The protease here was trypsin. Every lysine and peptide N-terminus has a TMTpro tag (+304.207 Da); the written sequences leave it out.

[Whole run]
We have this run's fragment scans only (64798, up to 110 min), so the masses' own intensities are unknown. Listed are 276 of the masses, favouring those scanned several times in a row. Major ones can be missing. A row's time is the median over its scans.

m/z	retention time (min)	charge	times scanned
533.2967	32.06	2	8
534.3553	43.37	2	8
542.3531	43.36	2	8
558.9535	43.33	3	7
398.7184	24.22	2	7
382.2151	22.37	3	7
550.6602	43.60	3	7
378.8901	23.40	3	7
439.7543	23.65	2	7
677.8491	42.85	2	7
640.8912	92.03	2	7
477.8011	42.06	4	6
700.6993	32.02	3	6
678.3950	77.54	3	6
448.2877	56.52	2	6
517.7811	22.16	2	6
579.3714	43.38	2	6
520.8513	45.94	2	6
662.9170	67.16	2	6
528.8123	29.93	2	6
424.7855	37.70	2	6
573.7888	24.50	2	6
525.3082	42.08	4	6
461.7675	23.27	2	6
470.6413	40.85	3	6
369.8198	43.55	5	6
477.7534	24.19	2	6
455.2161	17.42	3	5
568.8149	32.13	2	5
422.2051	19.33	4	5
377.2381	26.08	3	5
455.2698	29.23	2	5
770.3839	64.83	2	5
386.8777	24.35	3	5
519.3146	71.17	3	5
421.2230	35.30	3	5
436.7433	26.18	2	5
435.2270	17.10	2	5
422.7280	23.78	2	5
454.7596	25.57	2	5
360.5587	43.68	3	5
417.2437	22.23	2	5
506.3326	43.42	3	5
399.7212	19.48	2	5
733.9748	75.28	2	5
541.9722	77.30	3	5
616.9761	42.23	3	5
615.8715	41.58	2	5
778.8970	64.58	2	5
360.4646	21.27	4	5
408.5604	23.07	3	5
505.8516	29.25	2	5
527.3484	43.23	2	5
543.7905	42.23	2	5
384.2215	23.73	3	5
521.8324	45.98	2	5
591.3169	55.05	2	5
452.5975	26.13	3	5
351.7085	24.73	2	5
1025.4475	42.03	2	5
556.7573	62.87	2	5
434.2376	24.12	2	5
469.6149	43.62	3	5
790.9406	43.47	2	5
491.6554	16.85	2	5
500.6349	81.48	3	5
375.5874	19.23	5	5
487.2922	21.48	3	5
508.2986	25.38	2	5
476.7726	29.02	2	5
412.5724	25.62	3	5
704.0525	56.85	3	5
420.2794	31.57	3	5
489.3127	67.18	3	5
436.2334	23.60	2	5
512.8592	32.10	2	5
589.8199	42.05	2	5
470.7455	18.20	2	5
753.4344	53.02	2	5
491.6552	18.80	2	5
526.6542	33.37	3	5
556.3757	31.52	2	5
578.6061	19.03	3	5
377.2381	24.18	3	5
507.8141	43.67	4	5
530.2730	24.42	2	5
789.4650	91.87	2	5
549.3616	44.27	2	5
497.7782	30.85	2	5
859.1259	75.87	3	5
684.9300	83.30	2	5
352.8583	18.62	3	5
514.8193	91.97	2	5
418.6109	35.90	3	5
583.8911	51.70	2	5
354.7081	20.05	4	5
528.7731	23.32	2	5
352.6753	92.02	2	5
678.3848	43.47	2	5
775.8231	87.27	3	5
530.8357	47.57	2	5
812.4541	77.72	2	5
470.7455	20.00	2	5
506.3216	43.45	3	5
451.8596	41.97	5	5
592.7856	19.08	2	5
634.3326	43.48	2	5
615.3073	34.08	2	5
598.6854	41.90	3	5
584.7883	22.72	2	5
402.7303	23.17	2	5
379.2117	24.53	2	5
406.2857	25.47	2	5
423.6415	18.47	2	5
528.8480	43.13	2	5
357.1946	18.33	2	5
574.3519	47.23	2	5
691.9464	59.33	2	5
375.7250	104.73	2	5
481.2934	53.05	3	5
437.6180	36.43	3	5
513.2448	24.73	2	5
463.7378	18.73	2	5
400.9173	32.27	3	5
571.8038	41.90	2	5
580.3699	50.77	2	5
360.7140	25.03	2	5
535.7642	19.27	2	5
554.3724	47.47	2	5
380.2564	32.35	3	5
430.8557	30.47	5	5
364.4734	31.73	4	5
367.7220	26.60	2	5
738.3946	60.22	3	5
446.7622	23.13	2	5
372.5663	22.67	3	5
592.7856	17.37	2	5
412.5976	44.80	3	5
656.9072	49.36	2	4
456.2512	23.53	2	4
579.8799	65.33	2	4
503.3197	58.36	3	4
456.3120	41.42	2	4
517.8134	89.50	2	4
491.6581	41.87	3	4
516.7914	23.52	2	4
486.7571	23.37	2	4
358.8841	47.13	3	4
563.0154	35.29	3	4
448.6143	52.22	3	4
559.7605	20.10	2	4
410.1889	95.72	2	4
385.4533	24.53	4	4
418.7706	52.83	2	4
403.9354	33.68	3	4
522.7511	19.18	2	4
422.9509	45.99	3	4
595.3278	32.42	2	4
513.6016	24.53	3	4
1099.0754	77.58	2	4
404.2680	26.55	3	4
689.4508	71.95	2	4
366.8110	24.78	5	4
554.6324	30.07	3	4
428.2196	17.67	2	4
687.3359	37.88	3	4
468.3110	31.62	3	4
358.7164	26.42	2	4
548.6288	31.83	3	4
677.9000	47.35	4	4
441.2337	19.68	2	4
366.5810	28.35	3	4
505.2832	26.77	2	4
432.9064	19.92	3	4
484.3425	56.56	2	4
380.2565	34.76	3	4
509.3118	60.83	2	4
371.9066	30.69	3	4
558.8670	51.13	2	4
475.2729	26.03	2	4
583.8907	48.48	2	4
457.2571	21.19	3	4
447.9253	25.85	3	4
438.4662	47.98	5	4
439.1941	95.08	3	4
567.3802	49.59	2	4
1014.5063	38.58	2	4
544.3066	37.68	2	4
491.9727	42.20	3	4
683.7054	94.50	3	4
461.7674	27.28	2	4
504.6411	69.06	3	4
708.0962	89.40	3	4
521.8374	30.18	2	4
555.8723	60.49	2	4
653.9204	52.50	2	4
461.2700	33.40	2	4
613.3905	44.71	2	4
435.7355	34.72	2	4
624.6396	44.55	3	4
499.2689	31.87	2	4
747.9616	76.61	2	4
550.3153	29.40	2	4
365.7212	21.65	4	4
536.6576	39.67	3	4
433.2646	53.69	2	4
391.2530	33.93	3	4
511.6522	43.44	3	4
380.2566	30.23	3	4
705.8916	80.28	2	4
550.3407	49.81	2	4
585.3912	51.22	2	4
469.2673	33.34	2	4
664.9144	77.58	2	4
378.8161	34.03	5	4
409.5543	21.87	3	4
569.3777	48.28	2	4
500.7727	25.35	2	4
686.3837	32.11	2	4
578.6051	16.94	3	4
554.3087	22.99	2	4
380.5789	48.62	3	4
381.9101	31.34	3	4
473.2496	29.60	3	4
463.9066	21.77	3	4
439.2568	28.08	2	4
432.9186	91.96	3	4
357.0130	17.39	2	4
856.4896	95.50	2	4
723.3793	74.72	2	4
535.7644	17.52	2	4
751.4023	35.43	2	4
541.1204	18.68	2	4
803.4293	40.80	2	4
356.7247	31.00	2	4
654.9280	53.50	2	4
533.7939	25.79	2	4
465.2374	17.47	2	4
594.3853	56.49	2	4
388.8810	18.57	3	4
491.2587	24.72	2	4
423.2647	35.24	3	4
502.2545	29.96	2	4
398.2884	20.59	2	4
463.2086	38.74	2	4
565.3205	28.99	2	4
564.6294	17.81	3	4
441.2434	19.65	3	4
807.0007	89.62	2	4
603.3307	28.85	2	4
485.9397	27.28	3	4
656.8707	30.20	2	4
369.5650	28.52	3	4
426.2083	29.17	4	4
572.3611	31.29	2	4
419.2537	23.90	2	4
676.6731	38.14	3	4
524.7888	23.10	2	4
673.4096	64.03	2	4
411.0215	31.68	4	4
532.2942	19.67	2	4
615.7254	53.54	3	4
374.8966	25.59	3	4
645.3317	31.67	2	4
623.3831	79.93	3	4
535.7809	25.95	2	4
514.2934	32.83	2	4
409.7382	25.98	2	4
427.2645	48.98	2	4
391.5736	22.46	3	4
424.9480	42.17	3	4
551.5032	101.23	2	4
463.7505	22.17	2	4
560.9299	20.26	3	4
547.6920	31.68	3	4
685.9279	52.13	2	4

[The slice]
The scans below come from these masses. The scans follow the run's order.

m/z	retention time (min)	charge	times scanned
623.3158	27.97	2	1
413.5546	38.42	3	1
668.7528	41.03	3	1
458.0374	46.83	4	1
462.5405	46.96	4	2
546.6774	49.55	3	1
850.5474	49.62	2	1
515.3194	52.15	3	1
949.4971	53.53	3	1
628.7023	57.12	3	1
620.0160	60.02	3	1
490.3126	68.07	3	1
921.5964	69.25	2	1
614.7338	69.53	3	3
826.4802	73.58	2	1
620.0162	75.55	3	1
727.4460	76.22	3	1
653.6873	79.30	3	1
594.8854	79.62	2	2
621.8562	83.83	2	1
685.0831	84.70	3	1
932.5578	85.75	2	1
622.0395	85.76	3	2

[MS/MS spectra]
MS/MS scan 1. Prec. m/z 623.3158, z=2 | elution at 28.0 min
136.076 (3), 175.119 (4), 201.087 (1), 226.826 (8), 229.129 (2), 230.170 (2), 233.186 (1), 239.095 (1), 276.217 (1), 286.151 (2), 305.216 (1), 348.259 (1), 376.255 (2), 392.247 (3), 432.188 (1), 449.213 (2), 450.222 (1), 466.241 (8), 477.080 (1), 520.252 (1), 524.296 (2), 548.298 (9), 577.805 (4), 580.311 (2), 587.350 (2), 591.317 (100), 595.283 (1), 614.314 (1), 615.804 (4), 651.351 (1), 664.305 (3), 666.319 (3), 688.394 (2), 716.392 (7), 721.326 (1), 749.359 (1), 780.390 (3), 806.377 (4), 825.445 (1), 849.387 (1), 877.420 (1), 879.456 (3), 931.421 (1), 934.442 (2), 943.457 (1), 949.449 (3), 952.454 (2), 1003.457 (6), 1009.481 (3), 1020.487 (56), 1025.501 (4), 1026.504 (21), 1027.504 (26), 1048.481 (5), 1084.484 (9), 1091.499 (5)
Best match: AGM(ox)AEYQR (very likely)
Matched peaks: 136.076 = Imm-Y, 175.119 = y1, 286.151 = y2-NH3, 305.216 = cleaved tag, 348.259 = a1, 376.255 = b1, 449.213 = y3-NH3, 466.241 = y3, 580.311 = b3, 587.350 = b4-CH4SO, 591.317 = precursor-CH4SO++, 595.283 = y4, 614.314 = precursor-H2O++, 651.351 = b4, 666.319 = y5, 716.392 = b5-CH4SO, 749.359 = y6-CH4SO, 780.390 = b5, 806.377 = y7-CH4SO, 879.456 = b6-CH4SO, 943.457 = b6

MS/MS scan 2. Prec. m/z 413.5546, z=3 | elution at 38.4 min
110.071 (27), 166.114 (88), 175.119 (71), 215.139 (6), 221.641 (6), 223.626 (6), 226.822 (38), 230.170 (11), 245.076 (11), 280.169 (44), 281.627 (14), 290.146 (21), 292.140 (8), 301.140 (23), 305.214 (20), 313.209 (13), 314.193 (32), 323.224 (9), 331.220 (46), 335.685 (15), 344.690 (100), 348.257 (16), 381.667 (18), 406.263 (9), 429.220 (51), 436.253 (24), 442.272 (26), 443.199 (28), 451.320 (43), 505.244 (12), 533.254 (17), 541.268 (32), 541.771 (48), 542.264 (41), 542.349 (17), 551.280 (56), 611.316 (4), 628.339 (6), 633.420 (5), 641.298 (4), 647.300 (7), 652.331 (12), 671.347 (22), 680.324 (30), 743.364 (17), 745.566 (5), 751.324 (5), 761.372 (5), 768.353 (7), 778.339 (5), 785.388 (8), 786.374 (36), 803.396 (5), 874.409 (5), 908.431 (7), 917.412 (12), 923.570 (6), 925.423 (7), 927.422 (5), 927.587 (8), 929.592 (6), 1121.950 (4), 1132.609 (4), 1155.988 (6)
Best match: MDEIDRR (near certain)
Matched peaks: 166.114 = y2++, 175.119 = y1, 223.626 = y3++, 245.076 = internal DE, 280.169 = y4++, 305.214 = cleaved tag, 313.209 = y2-H2O, 314.193 = y2-NH3, 331.220 = y2, 335.685 = y5-H2O++, 344.690 = y5++, 429.220 = y3-NH3, 436.253 = b1, 551.280 = b2, 652.331 = a3, 671.347 = y5-NH3, 680.324 = b3, 785.388 = y6-H2O, 786.374 = y6-NH3, 803.396 = y6, 908.431 = b5

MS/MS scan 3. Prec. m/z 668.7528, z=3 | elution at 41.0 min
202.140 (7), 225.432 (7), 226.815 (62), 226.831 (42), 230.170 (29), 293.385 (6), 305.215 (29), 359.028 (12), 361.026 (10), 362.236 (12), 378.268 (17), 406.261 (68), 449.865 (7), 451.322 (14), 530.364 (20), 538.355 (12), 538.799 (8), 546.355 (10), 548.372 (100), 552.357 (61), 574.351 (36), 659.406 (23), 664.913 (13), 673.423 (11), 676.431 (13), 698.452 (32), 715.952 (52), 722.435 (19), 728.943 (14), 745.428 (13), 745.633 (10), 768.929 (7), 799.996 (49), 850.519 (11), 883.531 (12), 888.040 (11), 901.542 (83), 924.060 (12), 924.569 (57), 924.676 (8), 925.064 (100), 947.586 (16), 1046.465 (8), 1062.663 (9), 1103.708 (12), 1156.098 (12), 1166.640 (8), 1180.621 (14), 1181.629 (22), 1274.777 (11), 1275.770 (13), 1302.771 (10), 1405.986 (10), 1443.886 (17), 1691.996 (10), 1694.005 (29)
Best match: TPAPKPQQPK (near certain)
Matched peaks: 305.215 = cleaved tag, 378.268 = a1, 406.261 = b1, 451.322 = y1, 530.364 = y2-H2O, 546.355 = a3, 548.372 = y2, 552.357 = b5++, 574.351 = b3, 659.406 = y3-NH3, 664.913 = b7++, 676.431 = y3, 698.452 = internal PAPK, 715.952 = y7++, 728.943 = b8++, 799.996 = y9++, 883.531 = internal PKPQQ, 901.542 = y5, 1103.708 = b5

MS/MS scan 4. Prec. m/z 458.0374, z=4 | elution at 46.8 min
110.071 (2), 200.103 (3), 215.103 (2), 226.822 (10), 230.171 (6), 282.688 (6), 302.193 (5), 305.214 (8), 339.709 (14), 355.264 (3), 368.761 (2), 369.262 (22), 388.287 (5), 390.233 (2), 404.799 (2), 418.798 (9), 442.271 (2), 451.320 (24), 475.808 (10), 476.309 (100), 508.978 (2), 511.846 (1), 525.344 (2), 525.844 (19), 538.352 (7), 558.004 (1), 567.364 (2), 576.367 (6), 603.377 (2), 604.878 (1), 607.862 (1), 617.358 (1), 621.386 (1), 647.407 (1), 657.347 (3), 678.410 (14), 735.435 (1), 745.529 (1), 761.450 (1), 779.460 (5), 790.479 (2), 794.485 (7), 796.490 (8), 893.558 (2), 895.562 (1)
Best match: KVDVTGT(-h2o)SK (very likely)
Matched peaks: 215.103 = internal VD, 302.193 = y3-H2O++, 305.214 = cleaved tag, 339.709 = y4++, 369.262 = b1++, 390.233 = y5++, 418.798 = b2++, 451.320 = y1, 476.309 = b3++, 525.844 = b4++, 538.352 = y2, 567.364 = b5-H2O++, 576.367 = b5++, 603.377 = y3-H2O, 604.878 = b6++, 621.386 = y3, 678.410 = y4, 761.450 = y5-H2O, 779.460 = y5

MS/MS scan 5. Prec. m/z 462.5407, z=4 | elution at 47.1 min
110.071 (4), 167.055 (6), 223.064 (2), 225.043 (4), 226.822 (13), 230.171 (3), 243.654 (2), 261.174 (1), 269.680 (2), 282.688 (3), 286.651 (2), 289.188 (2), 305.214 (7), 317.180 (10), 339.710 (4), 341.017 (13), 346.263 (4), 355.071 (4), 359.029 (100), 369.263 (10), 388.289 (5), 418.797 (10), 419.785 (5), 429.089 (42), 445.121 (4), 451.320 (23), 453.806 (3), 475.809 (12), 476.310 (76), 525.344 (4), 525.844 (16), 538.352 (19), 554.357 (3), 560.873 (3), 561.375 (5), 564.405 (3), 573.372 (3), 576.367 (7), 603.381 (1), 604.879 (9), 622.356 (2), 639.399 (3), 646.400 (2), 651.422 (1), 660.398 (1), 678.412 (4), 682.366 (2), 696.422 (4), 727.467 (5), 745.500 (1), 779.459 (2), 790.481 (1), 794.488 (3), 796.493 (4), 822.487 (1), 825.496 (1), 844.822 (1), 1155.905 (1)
Relative to scan 4, this peptide measures about 18.01 Da heavier. The peaks in common include scan 4's b1++, b2++, b3++, b4++, b5++, b6++, y1 and y2. Shifted by that mass: that scan's y3 to 639.399, y4 to 696.422.
Best match: KVDVTGTSK (near certain)
Matched peaks: 269.680 = y2++, 305.214 = cleaved tag, 339.710 = y4-H2O++, 369.263 = b1++, 418.797 = b2++, 451.320 = y1, 476.310 = b3++, 525.844 = b4++, 538.352 = y2, 576.367 = b5++, 604.879 = b6++, 639.399 = y3, 646.400 = b7-H2O++, 678.412 = y4-H2O, 696.422 = y4, 779.459 = y5-H2O

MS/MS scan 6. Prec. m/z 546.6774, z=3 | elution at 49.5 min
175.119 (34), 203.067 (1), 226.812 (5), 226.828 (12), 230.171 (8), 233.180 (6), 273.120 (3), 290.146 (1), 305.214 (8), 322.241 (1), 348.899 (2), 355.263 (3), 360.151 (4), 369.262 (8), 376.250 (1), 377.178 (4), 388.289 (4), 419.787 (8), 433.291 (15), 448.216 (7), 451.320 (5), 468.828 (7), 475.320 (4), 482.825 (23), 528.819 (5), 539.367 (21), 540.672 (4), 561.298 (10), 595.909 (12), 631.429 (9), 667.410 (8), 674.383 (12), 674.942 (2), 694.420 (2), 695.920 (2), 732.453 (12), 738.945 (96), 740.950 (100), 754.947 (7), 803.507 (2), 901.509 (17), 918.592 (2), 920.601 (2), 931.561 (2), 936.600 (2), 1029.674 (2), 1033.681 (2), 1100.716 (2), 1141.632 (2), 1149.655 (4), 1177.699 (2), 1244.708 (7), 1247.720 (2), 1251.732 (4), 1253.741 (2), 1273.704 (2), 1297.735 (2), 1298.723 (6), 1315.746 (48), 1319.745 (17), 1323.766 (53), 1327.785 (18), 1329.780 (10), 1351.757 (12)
Best match: KQVILASDR (near certain)
Matched peaks: 175.119 = y1, 273.120 = y2-NH3, 290.146 = y2, 305.214 = cleaved tag, 360.151 = y3-NH3, 369.262 = b1++, 377.178 = y3, 433.291 = b2++, 448.216 = y4, 482.825 = b3++, 539.367 = b4++, 540.672 = precursor-H2O+++, 561.298 = y5, 595.909 = b5++, 631.429 = b6++, 674.383 = y6, 674.942 = b7++, 732.453 = b8++, 901.509 = y8

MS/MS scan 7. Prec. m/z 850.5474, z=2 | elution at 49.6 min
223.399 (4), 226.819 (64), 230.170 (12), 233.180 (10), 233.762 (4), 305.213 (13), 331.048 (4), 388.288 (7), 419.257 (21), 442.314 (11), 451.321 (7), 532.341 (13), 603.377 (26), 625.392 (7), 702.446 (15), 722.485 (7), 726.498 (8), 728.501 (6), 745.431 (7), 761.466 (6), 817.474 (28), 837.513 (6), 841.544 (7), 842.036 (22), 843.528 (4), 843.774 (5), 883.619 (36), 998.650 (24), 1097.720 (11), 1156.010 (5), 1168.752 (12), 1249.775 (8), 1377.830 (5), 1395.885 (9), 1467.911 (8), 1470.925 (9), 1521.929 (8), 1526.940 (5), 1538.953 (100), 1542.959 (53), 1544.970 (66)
Best match: NLAVDKK (near certain)
Matched peaks: 305.213 = cleaved tag, 419.257 = b1, 451.321 = y1, 532.341 = b2, 603.377 = b3, 625.392 = b6++, 702.446 = b4, 817.474 = b5, 841.544 = precursor-H2O++, 842.036 = precursor-NH3++, 883.619 = y2, 998.650 = y3, 1097.720 = y4, 1168.752 = y5, 1249.775 = b6

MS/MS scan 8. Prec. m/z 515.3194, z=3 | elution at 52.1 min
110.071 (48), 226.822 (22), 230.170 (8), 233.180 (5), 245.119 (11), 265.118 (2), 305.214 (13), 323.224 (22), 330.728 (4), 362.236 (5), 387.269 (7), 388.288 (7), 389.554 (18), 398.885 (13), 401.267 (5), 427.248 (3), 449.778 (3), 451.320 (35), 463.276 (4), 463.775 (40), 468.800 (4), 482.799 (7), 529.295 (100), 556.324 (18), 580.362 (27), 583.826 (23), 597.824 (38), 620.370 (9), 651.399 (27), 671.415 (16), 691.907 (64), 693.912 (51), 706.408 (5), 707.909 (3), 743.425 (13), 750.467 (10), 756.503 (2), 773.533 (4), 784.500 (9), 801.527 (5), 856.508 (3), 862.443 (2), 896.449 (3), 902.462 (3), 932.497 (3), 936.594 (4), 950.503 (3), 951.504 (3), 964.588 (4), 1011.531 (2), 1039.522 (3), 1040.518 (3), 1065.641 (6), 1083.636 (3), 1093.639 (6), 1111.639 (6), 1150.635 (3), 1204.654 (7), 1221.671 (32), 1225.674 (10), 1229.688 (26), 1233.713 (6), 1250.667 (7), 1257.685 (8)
Best match: RGGLLYEK (very likely)
Matched peaks: 305.214 = cleaved tag, 401.267 = b5++, 451.320 = y1, 482.799 = b6++, 580.362 = y2, 671.415 = b4-NH3, 743.425 = y3, 773.533 = a5, 784.500 = b5-NH3, 801.527 = b5, 856.508 = y4, 936.594 = a6, 964.588 = b6, 1065.641 = a7, 1083.636 = y7, 1093.639 = b7

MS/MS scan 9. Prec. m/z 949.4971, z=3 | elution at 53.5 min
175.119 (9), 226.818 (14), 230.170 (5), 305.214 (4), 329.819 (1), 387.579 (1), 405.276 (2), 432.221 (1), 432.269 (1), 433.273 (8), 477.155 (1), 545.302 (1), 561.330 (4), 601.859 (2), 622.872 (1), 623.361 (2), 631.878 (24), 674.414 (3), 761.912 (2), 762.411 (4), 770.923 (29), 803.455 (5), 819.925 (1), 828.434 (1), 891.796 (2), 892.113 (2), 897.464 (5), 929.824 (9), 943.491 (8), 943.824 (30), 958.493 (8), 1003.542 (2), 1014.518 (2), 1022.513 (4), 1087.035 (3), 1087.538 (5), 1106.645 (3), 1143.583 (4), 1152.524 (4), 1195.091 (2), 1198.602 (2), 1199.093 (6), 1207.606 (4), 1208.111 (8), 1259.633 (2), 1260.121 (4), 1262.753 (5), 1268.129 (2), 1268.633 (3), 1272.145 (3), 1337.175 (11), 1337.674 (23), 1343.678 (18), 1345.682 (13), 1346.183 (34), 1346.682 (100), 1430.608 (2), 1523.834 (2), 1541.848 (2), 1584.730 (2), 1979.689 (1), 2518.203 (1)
Best match: QQIEEATSDYDREKLQER (near certain)
Matched peaks: 175.119 = y1, 305.214 = cleaved tag, 405.276 = a1, 432.221 = y3, 433.273 = b1, 545.302 = y4, 561.330 = b2, 622.872 = y7-H2O++, 623.361 = y7-NH3++, 631.878 = y7++, 674.414 = b3, 761.912 = y9-H2O++, 762.411 = y9-NH3++, 770.923 = y9++, 803.455 = b4, 819.925 = y10-NH3++, 828.434 = y10++, 943.491 = precursor-H2O+++, 943.824 = precursor-NH3+++, 1003.542 = b6, 1022.513 = y14++, 1087.035 = y15++, 1087.538 = y15++ M+1, 1106.645 = y6, 1143.583 = y16++, 1198.602 = y17-H2O++, 1199.093 = y17-NH3++, 1207.606 = y17++, 1208.111 = y17++ M+1, 1262.753 = y7, 1584.730 = b11

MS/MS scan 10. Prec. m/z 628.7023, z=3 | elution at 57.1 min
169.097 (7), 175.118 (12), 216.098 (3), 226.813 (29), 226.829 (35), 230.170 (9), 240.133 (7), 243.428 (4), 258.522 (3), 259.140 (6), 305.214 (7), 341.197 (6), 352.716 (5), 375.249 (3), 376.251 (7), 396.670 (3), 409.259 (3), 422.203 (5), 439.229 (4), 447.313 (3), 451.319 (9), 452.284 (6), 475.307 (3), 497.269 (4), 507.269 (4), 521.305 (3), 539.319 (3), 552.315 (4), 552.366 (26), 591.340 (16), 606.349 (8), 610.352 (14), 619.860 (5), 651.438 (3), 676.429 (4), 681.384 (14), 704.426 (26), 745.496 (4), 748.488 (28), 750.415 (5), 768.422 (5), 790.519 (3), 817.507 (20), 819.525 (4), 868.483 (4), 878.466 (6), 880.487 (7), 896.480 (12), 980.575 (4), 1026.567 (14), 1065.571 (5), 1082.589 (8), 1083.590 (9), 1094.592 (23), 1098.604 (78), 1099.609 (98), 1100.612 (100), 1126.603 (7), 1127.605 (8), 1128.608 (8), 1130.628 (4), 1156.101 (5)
Best match: FSAASQPAAPVTK isolated at M+1 (near certain)
Matched peaks: 305.214 = cleaved tag, 451.319 = y1, 452.284 = b1, 521.305 = b2-H2O, 539.319 = b2, 552.366 = y2, 610.352 = b3, 651.438 = y3, 681.384 = b4, 748.488 = y4, 750.415 = b5-H2O, 768.422 = b5, 819.525 = y5, 868.483 = a6, 878.466 = b6-H2O, 896.480 = b6

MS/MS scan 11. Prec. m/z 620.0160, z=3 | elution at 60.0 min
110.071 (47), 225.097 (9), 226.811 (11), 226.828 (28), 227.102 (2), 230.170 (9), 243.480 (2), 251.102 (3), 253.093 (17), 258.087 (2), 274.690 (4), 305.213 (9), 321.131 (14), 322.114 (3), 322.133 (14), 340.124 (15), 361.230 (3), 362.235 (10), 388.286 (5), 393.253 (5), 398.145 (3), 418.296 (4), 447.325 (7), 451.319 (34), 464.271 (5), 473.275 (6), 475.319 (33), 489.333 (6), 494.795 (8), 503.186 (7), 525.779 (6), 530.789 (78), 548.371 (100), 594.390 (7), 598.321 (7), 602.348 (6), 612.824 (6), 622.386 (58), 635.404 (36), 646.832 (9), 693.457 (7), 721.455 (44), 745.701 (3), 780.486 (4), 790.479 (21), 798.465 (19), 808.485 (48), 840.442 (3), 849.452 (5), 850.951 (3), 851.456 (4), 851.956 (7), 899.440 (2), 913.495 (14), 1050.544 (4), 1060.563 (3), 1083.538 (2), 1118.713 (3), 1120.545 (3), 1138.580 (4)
Best match: GIFVSHDYSPK (near certain)
Matched peaks: 110.071 = Imm-H, 225.097 = internal SH, 251.102 = internal YS, 253.093 = internal HD, 274.690 = y2++, 305.213 = cleaved tag, 322.114 = internal SHD-H2O, 340.124 = internal SHD, 362.235 = b1, 447.325 = a2, 451.319 = y1, 464.271 = b6-H2O++, 473.275 = b6++, 475.319 = b2, 503.186 = internal SHDY, 525.779 = y6++, 530.789 = b7++, 548.371 = y2, 594.390 = a3, 622.386 = b3, 635.404 = y3, 646.832 = b9-H2O++, 693.457 = a4, 721.455 = b4, 780.486 = a5, 790.479 = b5-H2O, 798.465 = y4, 808.485 = b5, 913.495 = y5, 1050.544 = y6, 1060.563 = b7

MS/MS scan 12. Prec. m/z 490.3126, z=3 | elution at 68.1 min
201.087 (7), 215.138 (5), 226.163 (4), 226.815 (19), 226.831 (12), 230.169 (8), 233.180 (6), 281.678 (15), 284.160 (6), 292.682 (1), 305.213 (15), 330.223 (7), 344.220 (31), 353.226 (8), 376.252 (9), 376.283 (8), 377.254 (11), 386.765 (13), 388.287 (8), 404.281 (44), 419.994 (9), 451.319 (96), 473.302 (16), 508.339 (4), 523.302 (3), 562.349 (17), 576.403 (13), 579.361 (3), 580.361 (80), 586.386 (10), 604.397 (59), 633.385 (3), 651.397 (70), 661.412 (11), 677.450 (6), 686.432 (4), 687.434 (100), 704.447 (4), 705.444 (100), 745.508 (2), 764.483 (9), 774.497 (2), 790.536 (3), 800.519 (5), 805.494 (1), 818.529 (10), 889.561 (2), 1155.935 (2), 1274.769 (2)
Best match: VSLTLAEK (near certain)
Matched peaks: 201.087 = internal AE, 215.138 = internal LT, 226.163 = y1++, 281.678 = y2-H2O++, 305.213 = cleaved tag, 376.283 = a1, 404.281 = b1, 451.319 = y1, 473.302 = b2-H2O, 562.349 = y2-H2O, 576.403 = a3, 580.361 = y2, 586.386 = b3-H2O, 604.397 = b3, 633.385 = y3-H2O, 651.397 = y3, 677.450 = a4, 687.434 = b4-H2O, 705.444 = b4, 764.483 = y4, 790.536 = a5, 800.519 = b5-H2O, 818.529 = b5, 889.561 = b6

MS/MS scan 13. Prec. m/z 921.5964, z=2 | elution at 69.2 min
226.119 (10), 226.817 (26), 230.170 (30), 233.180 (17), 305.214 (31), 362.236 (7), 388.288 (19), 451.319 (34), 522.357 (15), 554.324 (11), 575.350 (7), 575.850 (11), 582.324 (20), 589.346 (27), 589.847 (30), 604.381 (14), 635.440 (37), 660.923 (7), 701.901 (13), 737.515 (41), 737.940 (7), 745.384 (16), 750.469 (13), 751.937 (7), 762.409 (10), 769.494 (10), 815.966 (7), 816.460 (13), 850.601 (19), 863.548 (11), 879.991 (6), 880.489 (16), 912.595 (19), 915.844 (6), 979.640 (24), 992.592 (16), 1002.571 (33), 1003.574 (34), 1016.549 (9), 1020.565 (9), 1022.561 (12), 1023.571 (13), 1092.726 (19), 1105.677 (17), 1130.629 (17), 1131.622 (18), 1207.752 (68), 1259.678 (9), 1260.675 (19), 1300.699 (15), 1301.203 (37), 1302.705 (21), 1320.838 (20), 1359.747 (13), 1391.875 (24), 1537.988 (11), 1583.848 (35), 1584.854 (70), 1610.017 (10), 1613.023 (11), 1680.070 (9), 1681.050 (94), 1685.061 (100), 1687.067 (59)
Best match: KIELDLAK (near certain)
Matched peaks: 305.214 = cleaved tag, 451.319 = y1, 522.357 = y2, 604.381 = b5++, 635.440 = y3, 660.923 = b6++, 737.515 = b1, 750.469 = y4, 850.601 = b2, 863.548 = y5, 912.595 = precursor-H2O++, 979.640 = b3, 992.592 = y6, 1092.726 = b4, 1105.677 = y7, 1207.752 = b5, 1320.838 = b6, 1391.875 = b7
Probably mixed in: GGYYKPQVEQPQYNLLVR (3+), giving 582.324 = b3, 745.384 = b4, 1002.571 = y8, 1130.629 = y9, 1259.678 = y10, 1583.848 = y13

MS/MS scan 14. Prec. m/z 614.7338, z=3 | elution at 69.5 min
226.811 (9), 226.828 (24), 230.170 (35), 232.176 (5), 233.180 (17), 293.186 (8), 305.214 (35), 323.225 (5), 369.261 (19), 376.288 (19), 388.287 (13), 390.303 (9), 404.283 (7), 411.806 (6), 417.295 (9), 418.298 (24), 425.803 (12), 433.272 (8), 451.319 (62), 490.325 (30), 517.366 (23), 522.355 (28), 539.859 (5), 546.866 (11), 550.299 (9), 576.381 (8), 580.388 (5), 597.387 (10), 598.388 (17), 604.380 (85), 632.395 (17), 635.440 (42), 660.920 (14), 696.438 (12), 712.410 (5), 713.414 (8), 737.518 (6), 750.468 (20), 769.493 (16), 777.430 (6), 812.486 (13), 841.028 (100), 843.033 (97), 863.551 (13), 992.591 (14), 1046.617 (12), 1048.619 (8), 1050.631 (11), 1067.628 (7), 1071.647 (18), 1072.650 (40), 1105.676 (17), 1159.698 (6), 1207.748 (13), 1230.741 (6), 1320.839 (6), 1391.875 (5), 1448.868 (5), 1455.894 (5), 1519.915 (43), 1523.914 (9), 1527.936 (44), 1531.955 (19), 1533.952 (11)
The same neutral mass as scan 13, at another charge and at about the same time. Recurring here: scan 13's b7, y1, y2, y3, y4, y5, y6 and y7.
Best match: KIELDLAK (near certain)
Matched peaks: 305.214 = cleaved tag, 369.261 = b1++, 425.803 = b2++, 451.319 = y1, 490.325 = b3++, 522.355 = y2, 546.866 = b4++, 604.380 = b5++, 635.440 = y3, 660.920 = b6++, 696.438 = b7++, 737.518 = b1, 750.468 = y4, 863.551 = y5, 992.591 = y6, 1105.676 = y7, 1207.748 = b5, 1320.839 = b6, 1391.875 = b7

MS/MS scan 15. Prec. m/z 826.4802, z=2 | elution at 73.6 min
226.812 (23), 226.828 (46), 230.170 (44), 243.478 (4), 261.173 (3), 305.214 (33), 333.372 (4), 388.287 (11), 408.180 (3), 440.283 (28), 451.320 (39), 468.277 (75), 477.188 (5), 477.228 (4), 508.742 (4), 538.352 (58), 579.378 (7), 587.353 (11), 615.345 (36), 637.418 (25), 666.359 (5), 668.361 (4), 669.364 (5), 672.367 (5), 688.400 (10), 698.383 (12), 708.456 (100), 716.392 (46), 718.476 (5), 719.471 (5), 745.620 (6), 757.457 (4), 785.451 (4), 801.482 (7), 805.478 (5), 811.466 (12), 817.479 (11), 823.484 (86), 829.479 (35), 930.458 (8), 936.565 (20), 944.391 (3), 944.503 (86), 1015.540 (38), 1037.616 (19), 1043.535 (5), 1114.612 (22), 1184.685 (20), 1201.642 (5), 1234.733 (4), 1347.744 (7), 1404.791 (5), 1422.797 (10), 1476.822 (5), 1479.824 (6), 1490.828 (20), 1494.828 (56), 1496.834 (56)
Best match: YFTLN(deam)AVSK (near certain)
Matched peaks: 305.214 = cleaved tag, 440.283 = a1, 451.320 = y1, 468.277 = b1, 538.352 = y2, 587.353 = a2, 615.345 = b2, 637.418 = y3, 688.400 = a3, 698.383 = b3-H2O, 708.456 = y4, 716.392 = b3, 801.482 = a4, 805.478 = y5-H2O, 811.466 = b4-H2O, 817.479 = precursor-H2O++, 823.484 = y5, 829.479 = b4, 936.565 = y6, 944.503 = b5, 1015.540 = b6, 1037.616 = y7, 1114.612 = b7, 1184.685 = y8, 1201.642 = b8

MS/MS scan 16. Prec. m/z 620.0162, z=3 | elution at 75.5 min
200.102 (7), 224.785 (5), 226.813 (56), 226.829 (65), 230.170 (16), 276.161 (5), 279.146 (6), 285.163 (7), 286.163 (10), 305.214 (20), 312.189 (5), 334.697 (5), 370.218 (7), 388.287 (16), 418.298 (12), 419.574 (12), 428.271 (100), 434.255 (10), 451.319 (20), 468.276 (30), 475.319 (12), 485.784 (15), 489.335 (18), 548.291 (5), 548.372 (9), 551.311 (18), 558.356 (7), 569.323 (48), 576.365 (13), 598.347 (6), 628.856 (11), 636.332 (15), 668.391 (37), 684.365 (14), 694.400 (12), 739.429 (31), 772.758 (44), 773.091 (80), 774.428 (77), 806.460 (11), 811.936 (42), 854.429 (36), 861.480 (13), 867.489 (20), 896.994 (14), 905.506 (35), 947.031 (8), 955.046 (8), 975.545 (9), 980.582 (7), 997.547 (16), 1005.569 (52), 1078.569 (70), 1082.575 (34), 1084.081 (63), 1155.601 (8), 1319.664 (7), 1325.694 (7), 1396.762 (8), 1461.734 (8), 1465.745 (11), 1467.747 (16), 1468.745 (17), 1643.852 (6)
Best match: unidentified

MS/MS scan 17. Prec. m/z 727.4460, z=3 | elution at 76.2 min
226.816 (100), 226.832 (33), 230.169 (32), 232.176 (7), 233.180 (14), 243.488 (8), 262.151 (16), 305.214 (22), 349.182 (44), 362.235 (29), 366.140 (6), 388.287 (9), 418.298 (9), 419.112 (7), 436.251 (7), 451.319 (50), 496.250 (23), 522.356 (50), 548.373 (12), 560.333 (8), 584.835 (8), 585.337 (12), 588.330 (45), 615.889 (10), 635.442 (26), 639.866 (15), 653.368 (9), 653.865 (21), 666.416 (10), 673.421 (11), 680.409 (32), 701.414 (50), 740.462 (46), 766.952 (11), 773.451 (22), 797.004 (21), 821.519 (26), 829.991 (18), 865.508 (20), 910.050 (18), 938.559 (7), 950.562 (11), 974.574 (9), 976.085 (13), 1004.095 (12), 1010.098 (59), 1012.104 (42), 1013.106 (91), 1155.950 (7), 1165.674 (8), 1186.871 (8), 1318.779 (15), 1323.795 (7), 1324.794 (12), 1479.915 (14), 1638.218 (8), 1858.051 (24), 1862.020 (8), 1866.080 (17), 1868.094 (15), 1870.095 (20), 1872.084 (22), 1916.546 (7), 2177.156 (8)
Best match: GPELPKEWLAK (near certain)
Matched peaks: 305.214 = cleaved tag, 362.235 = b1, 451.319 = y1, 522.356 = y2, 560.333 = a3, 588.330 = b3, 615.889 = b6++, 635.442 = y3, 673.421 = a4, 680.409 = b7++, 701.414 = b4, 740.462 = y7++, 773.451 = b8++, 797.004 = y8++, 821.519 = y4, 829.991 = b9++, 865.508 = b10++, 910.050 = y10++, 950.562 = y5, 1479.915 = y7

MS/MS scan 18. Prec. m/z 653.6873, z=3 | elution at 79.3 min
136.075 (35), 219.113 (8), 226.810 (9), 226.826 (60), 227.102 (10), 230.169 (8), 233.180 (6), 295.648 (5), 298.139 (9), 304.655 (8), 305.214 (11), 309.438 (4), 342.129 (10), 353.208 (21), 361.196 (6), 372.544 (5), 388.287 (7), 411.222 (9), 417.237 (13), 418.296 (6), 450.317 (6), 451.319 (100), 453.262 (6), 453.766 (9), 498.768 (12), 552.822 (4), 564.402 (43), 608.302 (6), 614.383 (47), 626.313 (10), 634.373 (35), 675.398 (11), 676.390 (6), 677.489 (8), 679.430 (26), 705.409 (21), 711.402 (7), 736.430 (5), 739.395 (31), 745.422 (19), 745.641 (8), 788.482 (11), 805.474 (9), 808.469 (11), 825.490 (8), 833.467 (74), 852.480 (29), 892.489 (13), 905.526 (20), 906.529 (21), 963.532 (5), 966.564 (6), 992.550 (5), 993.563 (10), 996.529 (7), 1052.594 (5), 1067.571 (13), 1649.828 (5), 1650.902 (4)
Best match: LSEAQYAFMYK (near certain)
Matched peaks: 136.075 = Imm-Y, 219.113 = internal AF, 305.214 = cleaved tag, 418.296 = b1, 451.319 = y1, 614.383 = y2, 634.373 = b3, 705.409 = b4, 745.422 = y3, 805.474 = a5, 833.467 = b5, 892.489 = y4, 963.532 = y5, 996.529 = b6, 1067.571 = b7
Probably mixed in: M(ox)SSLLISPEDLK (3+), giving 564.402 = y2, 626.313 = b3, 679.430 = y3, 739.395 = b4, 808.469 = y4, 852.480 = b5, 905.526 = y5, 992.550 = y6, 1052.594 = b7

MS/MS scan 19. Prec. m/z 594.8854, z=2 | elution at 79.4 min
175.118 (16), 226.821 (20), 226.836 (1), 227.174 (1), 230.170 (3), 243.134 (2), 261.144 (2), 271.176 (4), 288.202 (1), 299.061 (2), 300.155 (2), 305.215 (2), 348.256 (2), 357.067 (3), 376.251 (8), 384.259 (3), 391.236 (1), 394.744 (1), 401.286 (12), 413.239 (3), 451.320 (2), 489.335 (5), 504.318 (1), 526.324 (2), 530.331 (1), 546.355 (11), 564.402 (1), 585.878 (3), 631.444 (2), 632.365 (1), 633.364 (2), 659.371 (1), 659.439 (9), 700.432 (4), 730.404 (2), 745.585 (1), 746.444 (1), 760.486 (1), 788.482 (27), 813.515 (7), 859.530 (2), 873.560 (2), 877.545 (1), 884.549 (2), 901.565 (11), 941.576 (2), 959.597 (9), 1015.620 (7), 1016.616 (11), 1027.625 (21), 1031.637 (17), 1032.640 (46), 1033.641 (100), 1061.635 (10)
Best match: ALGIELLR (near certain)
Matched peaks: 175.118 = y1, 271.176 = y2-NH3, 288.202 = y2, 300.155 = internal GIE, 305.215 = cleaved tag, 348.256 = a1, 376.251 = b1, 384.259 = y3-NH3, 401.286 = y3, 413.239 = internal LGIE, 489.335 = b2, 530.331 = y4, 546.355 = b3, 585.878 = precursor-H2O++, 631.444 = a4, 659.439 = b4, 700.432 = y6, 760.486 = a5, 788.482 = b5, 813.515 = y7, 901.565 = b6

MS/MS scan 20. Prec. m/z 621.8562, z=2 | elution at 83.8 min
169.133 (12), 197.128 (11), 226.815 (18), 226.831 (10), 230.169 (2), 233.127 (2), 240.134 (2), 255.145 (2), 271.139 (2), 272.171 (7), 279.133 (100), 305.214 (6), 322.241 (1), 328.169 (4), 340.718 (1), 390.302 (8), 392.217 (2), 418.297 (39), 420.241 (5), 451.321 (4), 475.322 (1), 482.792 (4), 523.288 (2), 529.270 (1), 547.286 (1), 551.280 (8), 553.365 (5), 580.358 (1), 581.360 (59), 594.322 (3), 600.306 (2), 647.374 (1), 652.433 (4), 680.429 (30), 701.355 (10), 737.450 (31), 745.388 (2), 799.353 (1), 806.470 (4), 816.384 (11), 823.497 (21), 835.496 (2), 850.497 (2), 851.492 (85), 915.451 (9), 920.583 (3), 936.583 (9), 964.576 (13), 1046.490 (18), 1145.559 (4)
Best match: LYVGNLPY (near certain)
Matched peaks: 271.139 = internal VGN, 279.133 = y2, 305.214 = cleaved tag, 390.302 = a1, 392.217 = y3, 418.297 = b1, 553.365 = a2, 581.360 = b2, 652.433 = a3, 680.429 = b3, 737.450 = b4, 823.497 = a5, 851.492 = b5, 936.583 = a6, 964.576 = b6

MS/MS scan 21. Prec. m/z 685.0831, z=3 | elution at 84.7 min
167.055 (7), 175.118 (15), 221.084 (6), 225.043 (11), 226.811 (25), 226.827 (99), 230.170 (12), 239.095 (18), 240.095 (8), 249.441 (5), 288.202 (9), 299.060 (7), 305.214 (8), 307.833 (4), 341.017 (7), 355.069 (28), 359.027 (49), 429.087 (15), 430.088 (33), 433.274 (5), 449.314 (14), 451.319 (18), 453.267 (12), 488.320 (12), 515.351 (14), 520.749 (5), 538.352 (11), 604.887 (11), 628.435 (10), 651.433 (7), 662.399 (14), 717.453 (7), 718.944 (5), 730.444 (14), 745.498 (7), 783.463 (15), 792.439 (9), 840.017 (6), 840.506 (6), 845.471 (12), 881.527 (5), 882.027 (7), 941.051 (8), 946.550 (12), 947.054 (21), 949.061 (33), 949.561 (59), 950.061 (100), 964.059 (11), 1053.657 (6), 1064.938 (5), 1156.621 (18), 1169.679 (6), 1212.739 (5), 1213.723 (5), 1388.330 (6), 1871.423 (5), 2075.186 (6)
Best match: PILLRPVDDLELTVR (near certain)
Matched peaks: 175.118 = y1, 305.214 = cleaved tag, 449.314 = b5++, 488.320 = y4, 515.351 = b2, 604.887 = b8++, 628.435 = b3, 662.399 = b9++, 718.944 = b10++, 730.444 = y6, 783.463 = b11++, 845.471 = y7, 881.527 = b13-H2O++, 882.027 = b13-H2O++ M+1, 1156.621 = y10

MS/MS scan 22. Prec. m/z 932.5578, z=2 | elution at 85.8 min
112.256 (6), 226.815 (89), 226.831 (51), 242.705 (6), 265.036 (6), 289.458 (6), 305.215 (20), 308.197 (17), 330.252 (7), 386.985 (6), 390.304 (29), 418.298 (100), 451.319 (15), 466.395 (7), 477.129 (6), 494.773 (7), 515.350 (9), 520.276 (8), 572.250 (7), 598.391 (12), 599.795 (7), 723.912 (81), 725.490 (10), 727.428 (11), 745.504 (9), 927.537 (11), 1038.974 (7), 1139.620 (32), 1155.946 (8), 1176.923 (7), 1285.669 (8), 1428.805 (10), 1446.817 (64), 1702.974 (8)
Best match: LPPLPDSIEFK (near certain)
Matched peaks: 305.215 = cleaved tag, 308.197 = internal PPL, 390.304 = a1, 418.298 = b1, 451.319 = y1, 515.350 = b2, 520.276 = internal PPLPD, 598.391 = y2, 723.912 = y10++, 725.490 = b4, 727.428 = y3, 927.537 = y5, 1139.620 = y7, 1428.805 = y10-H2O, 1446.817 = y10

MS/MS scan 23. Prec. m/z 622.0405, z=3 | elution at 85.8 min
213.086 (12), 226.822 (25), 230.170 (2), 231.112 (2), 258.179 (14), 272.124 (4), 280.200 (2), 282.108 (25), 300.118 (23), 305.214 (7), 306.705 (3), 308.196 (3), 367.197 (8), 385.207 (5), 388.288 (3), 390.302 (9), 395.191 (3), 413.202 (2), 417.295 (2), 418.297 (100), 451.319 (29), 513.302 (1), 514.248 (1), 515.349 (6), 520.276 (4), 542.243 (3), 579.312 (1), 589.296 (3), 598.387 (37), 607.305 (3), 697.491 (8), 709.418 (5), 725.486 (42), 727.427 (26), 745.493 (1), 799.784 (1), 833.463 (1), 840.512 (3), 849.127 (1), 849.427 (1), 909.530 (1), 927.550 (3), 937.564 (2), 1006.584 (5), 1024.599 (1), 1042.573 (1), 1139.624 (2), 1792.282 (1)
Same neutral mass as scan 22, at another charge and at about the same time. Recurring here: scan 22's b1, b2, b4, y1, y2, y3, y5 and y7.
Best match: LPPLPDSIEFK (near certain)
Matched peaks: 213.086 = internal PD, 282.108 = internal PDS-H2O, 300.118 = internal PDS, 305.214 = cleaved tag, 308.196 = internal PPL, 390.302 = a1, 413.202 = internal LPDS, 418.297 = b1, 451.319 = y1, 515.349 = b2, 520.276 = internal PPLPD, 542.243 = internal PDSIE, 598.387 = y2, 607.305 = internal PPLPDS, 697.491 = a4, 709.418 = y3-H2O, 725.486 = b4, 727.427 = y3, 840.512 = y4, 909.530 = y5-H2O, 927.550 = y5, 937.564 = b6, 1006.584 = b7-H2O, 1024.599 = b7, 1042.573 = y6, 1139.624 = y7

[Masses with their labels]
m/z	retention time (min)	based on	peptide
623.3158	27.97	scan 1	AGM(ox)AEYQR
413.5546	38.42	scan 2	MDEIDRR
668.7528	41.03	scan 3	TPAPKPQQPK
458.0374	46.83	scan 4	KVDVTGT(-h2o)SK
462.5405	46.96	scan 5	KVDVTGTSK
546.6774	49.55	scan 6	KQVILASDR
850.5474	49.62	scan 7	NLAVDKK
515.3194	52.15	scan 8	RGGLLYEK
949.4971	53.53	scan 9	QQIEEATSDYDREKLQER
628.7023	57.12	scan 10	FSAASQPAAPVTK isolated at M+1
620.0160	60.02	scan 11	GIFVSHDYSPK
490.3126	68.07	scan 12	VSLTLAEK
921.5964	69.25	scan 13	KIELDLAK
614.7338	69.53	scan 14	KIELDLAK
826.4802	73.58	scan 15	YFTLN(deam)AVSK
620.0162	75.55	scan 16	unlabelled
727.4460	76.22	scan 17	GPELPKEWLAK
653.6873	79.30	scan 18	LSEAQYAFMYK
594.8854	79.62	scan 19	ALGIELLR
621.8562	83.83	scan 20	LYVGNLPY
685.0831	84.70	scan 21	PILLRPVDDLELTVR
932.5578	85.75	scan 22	LPPLPDSIEFK
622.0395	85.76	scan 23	LPPLPDSIEFK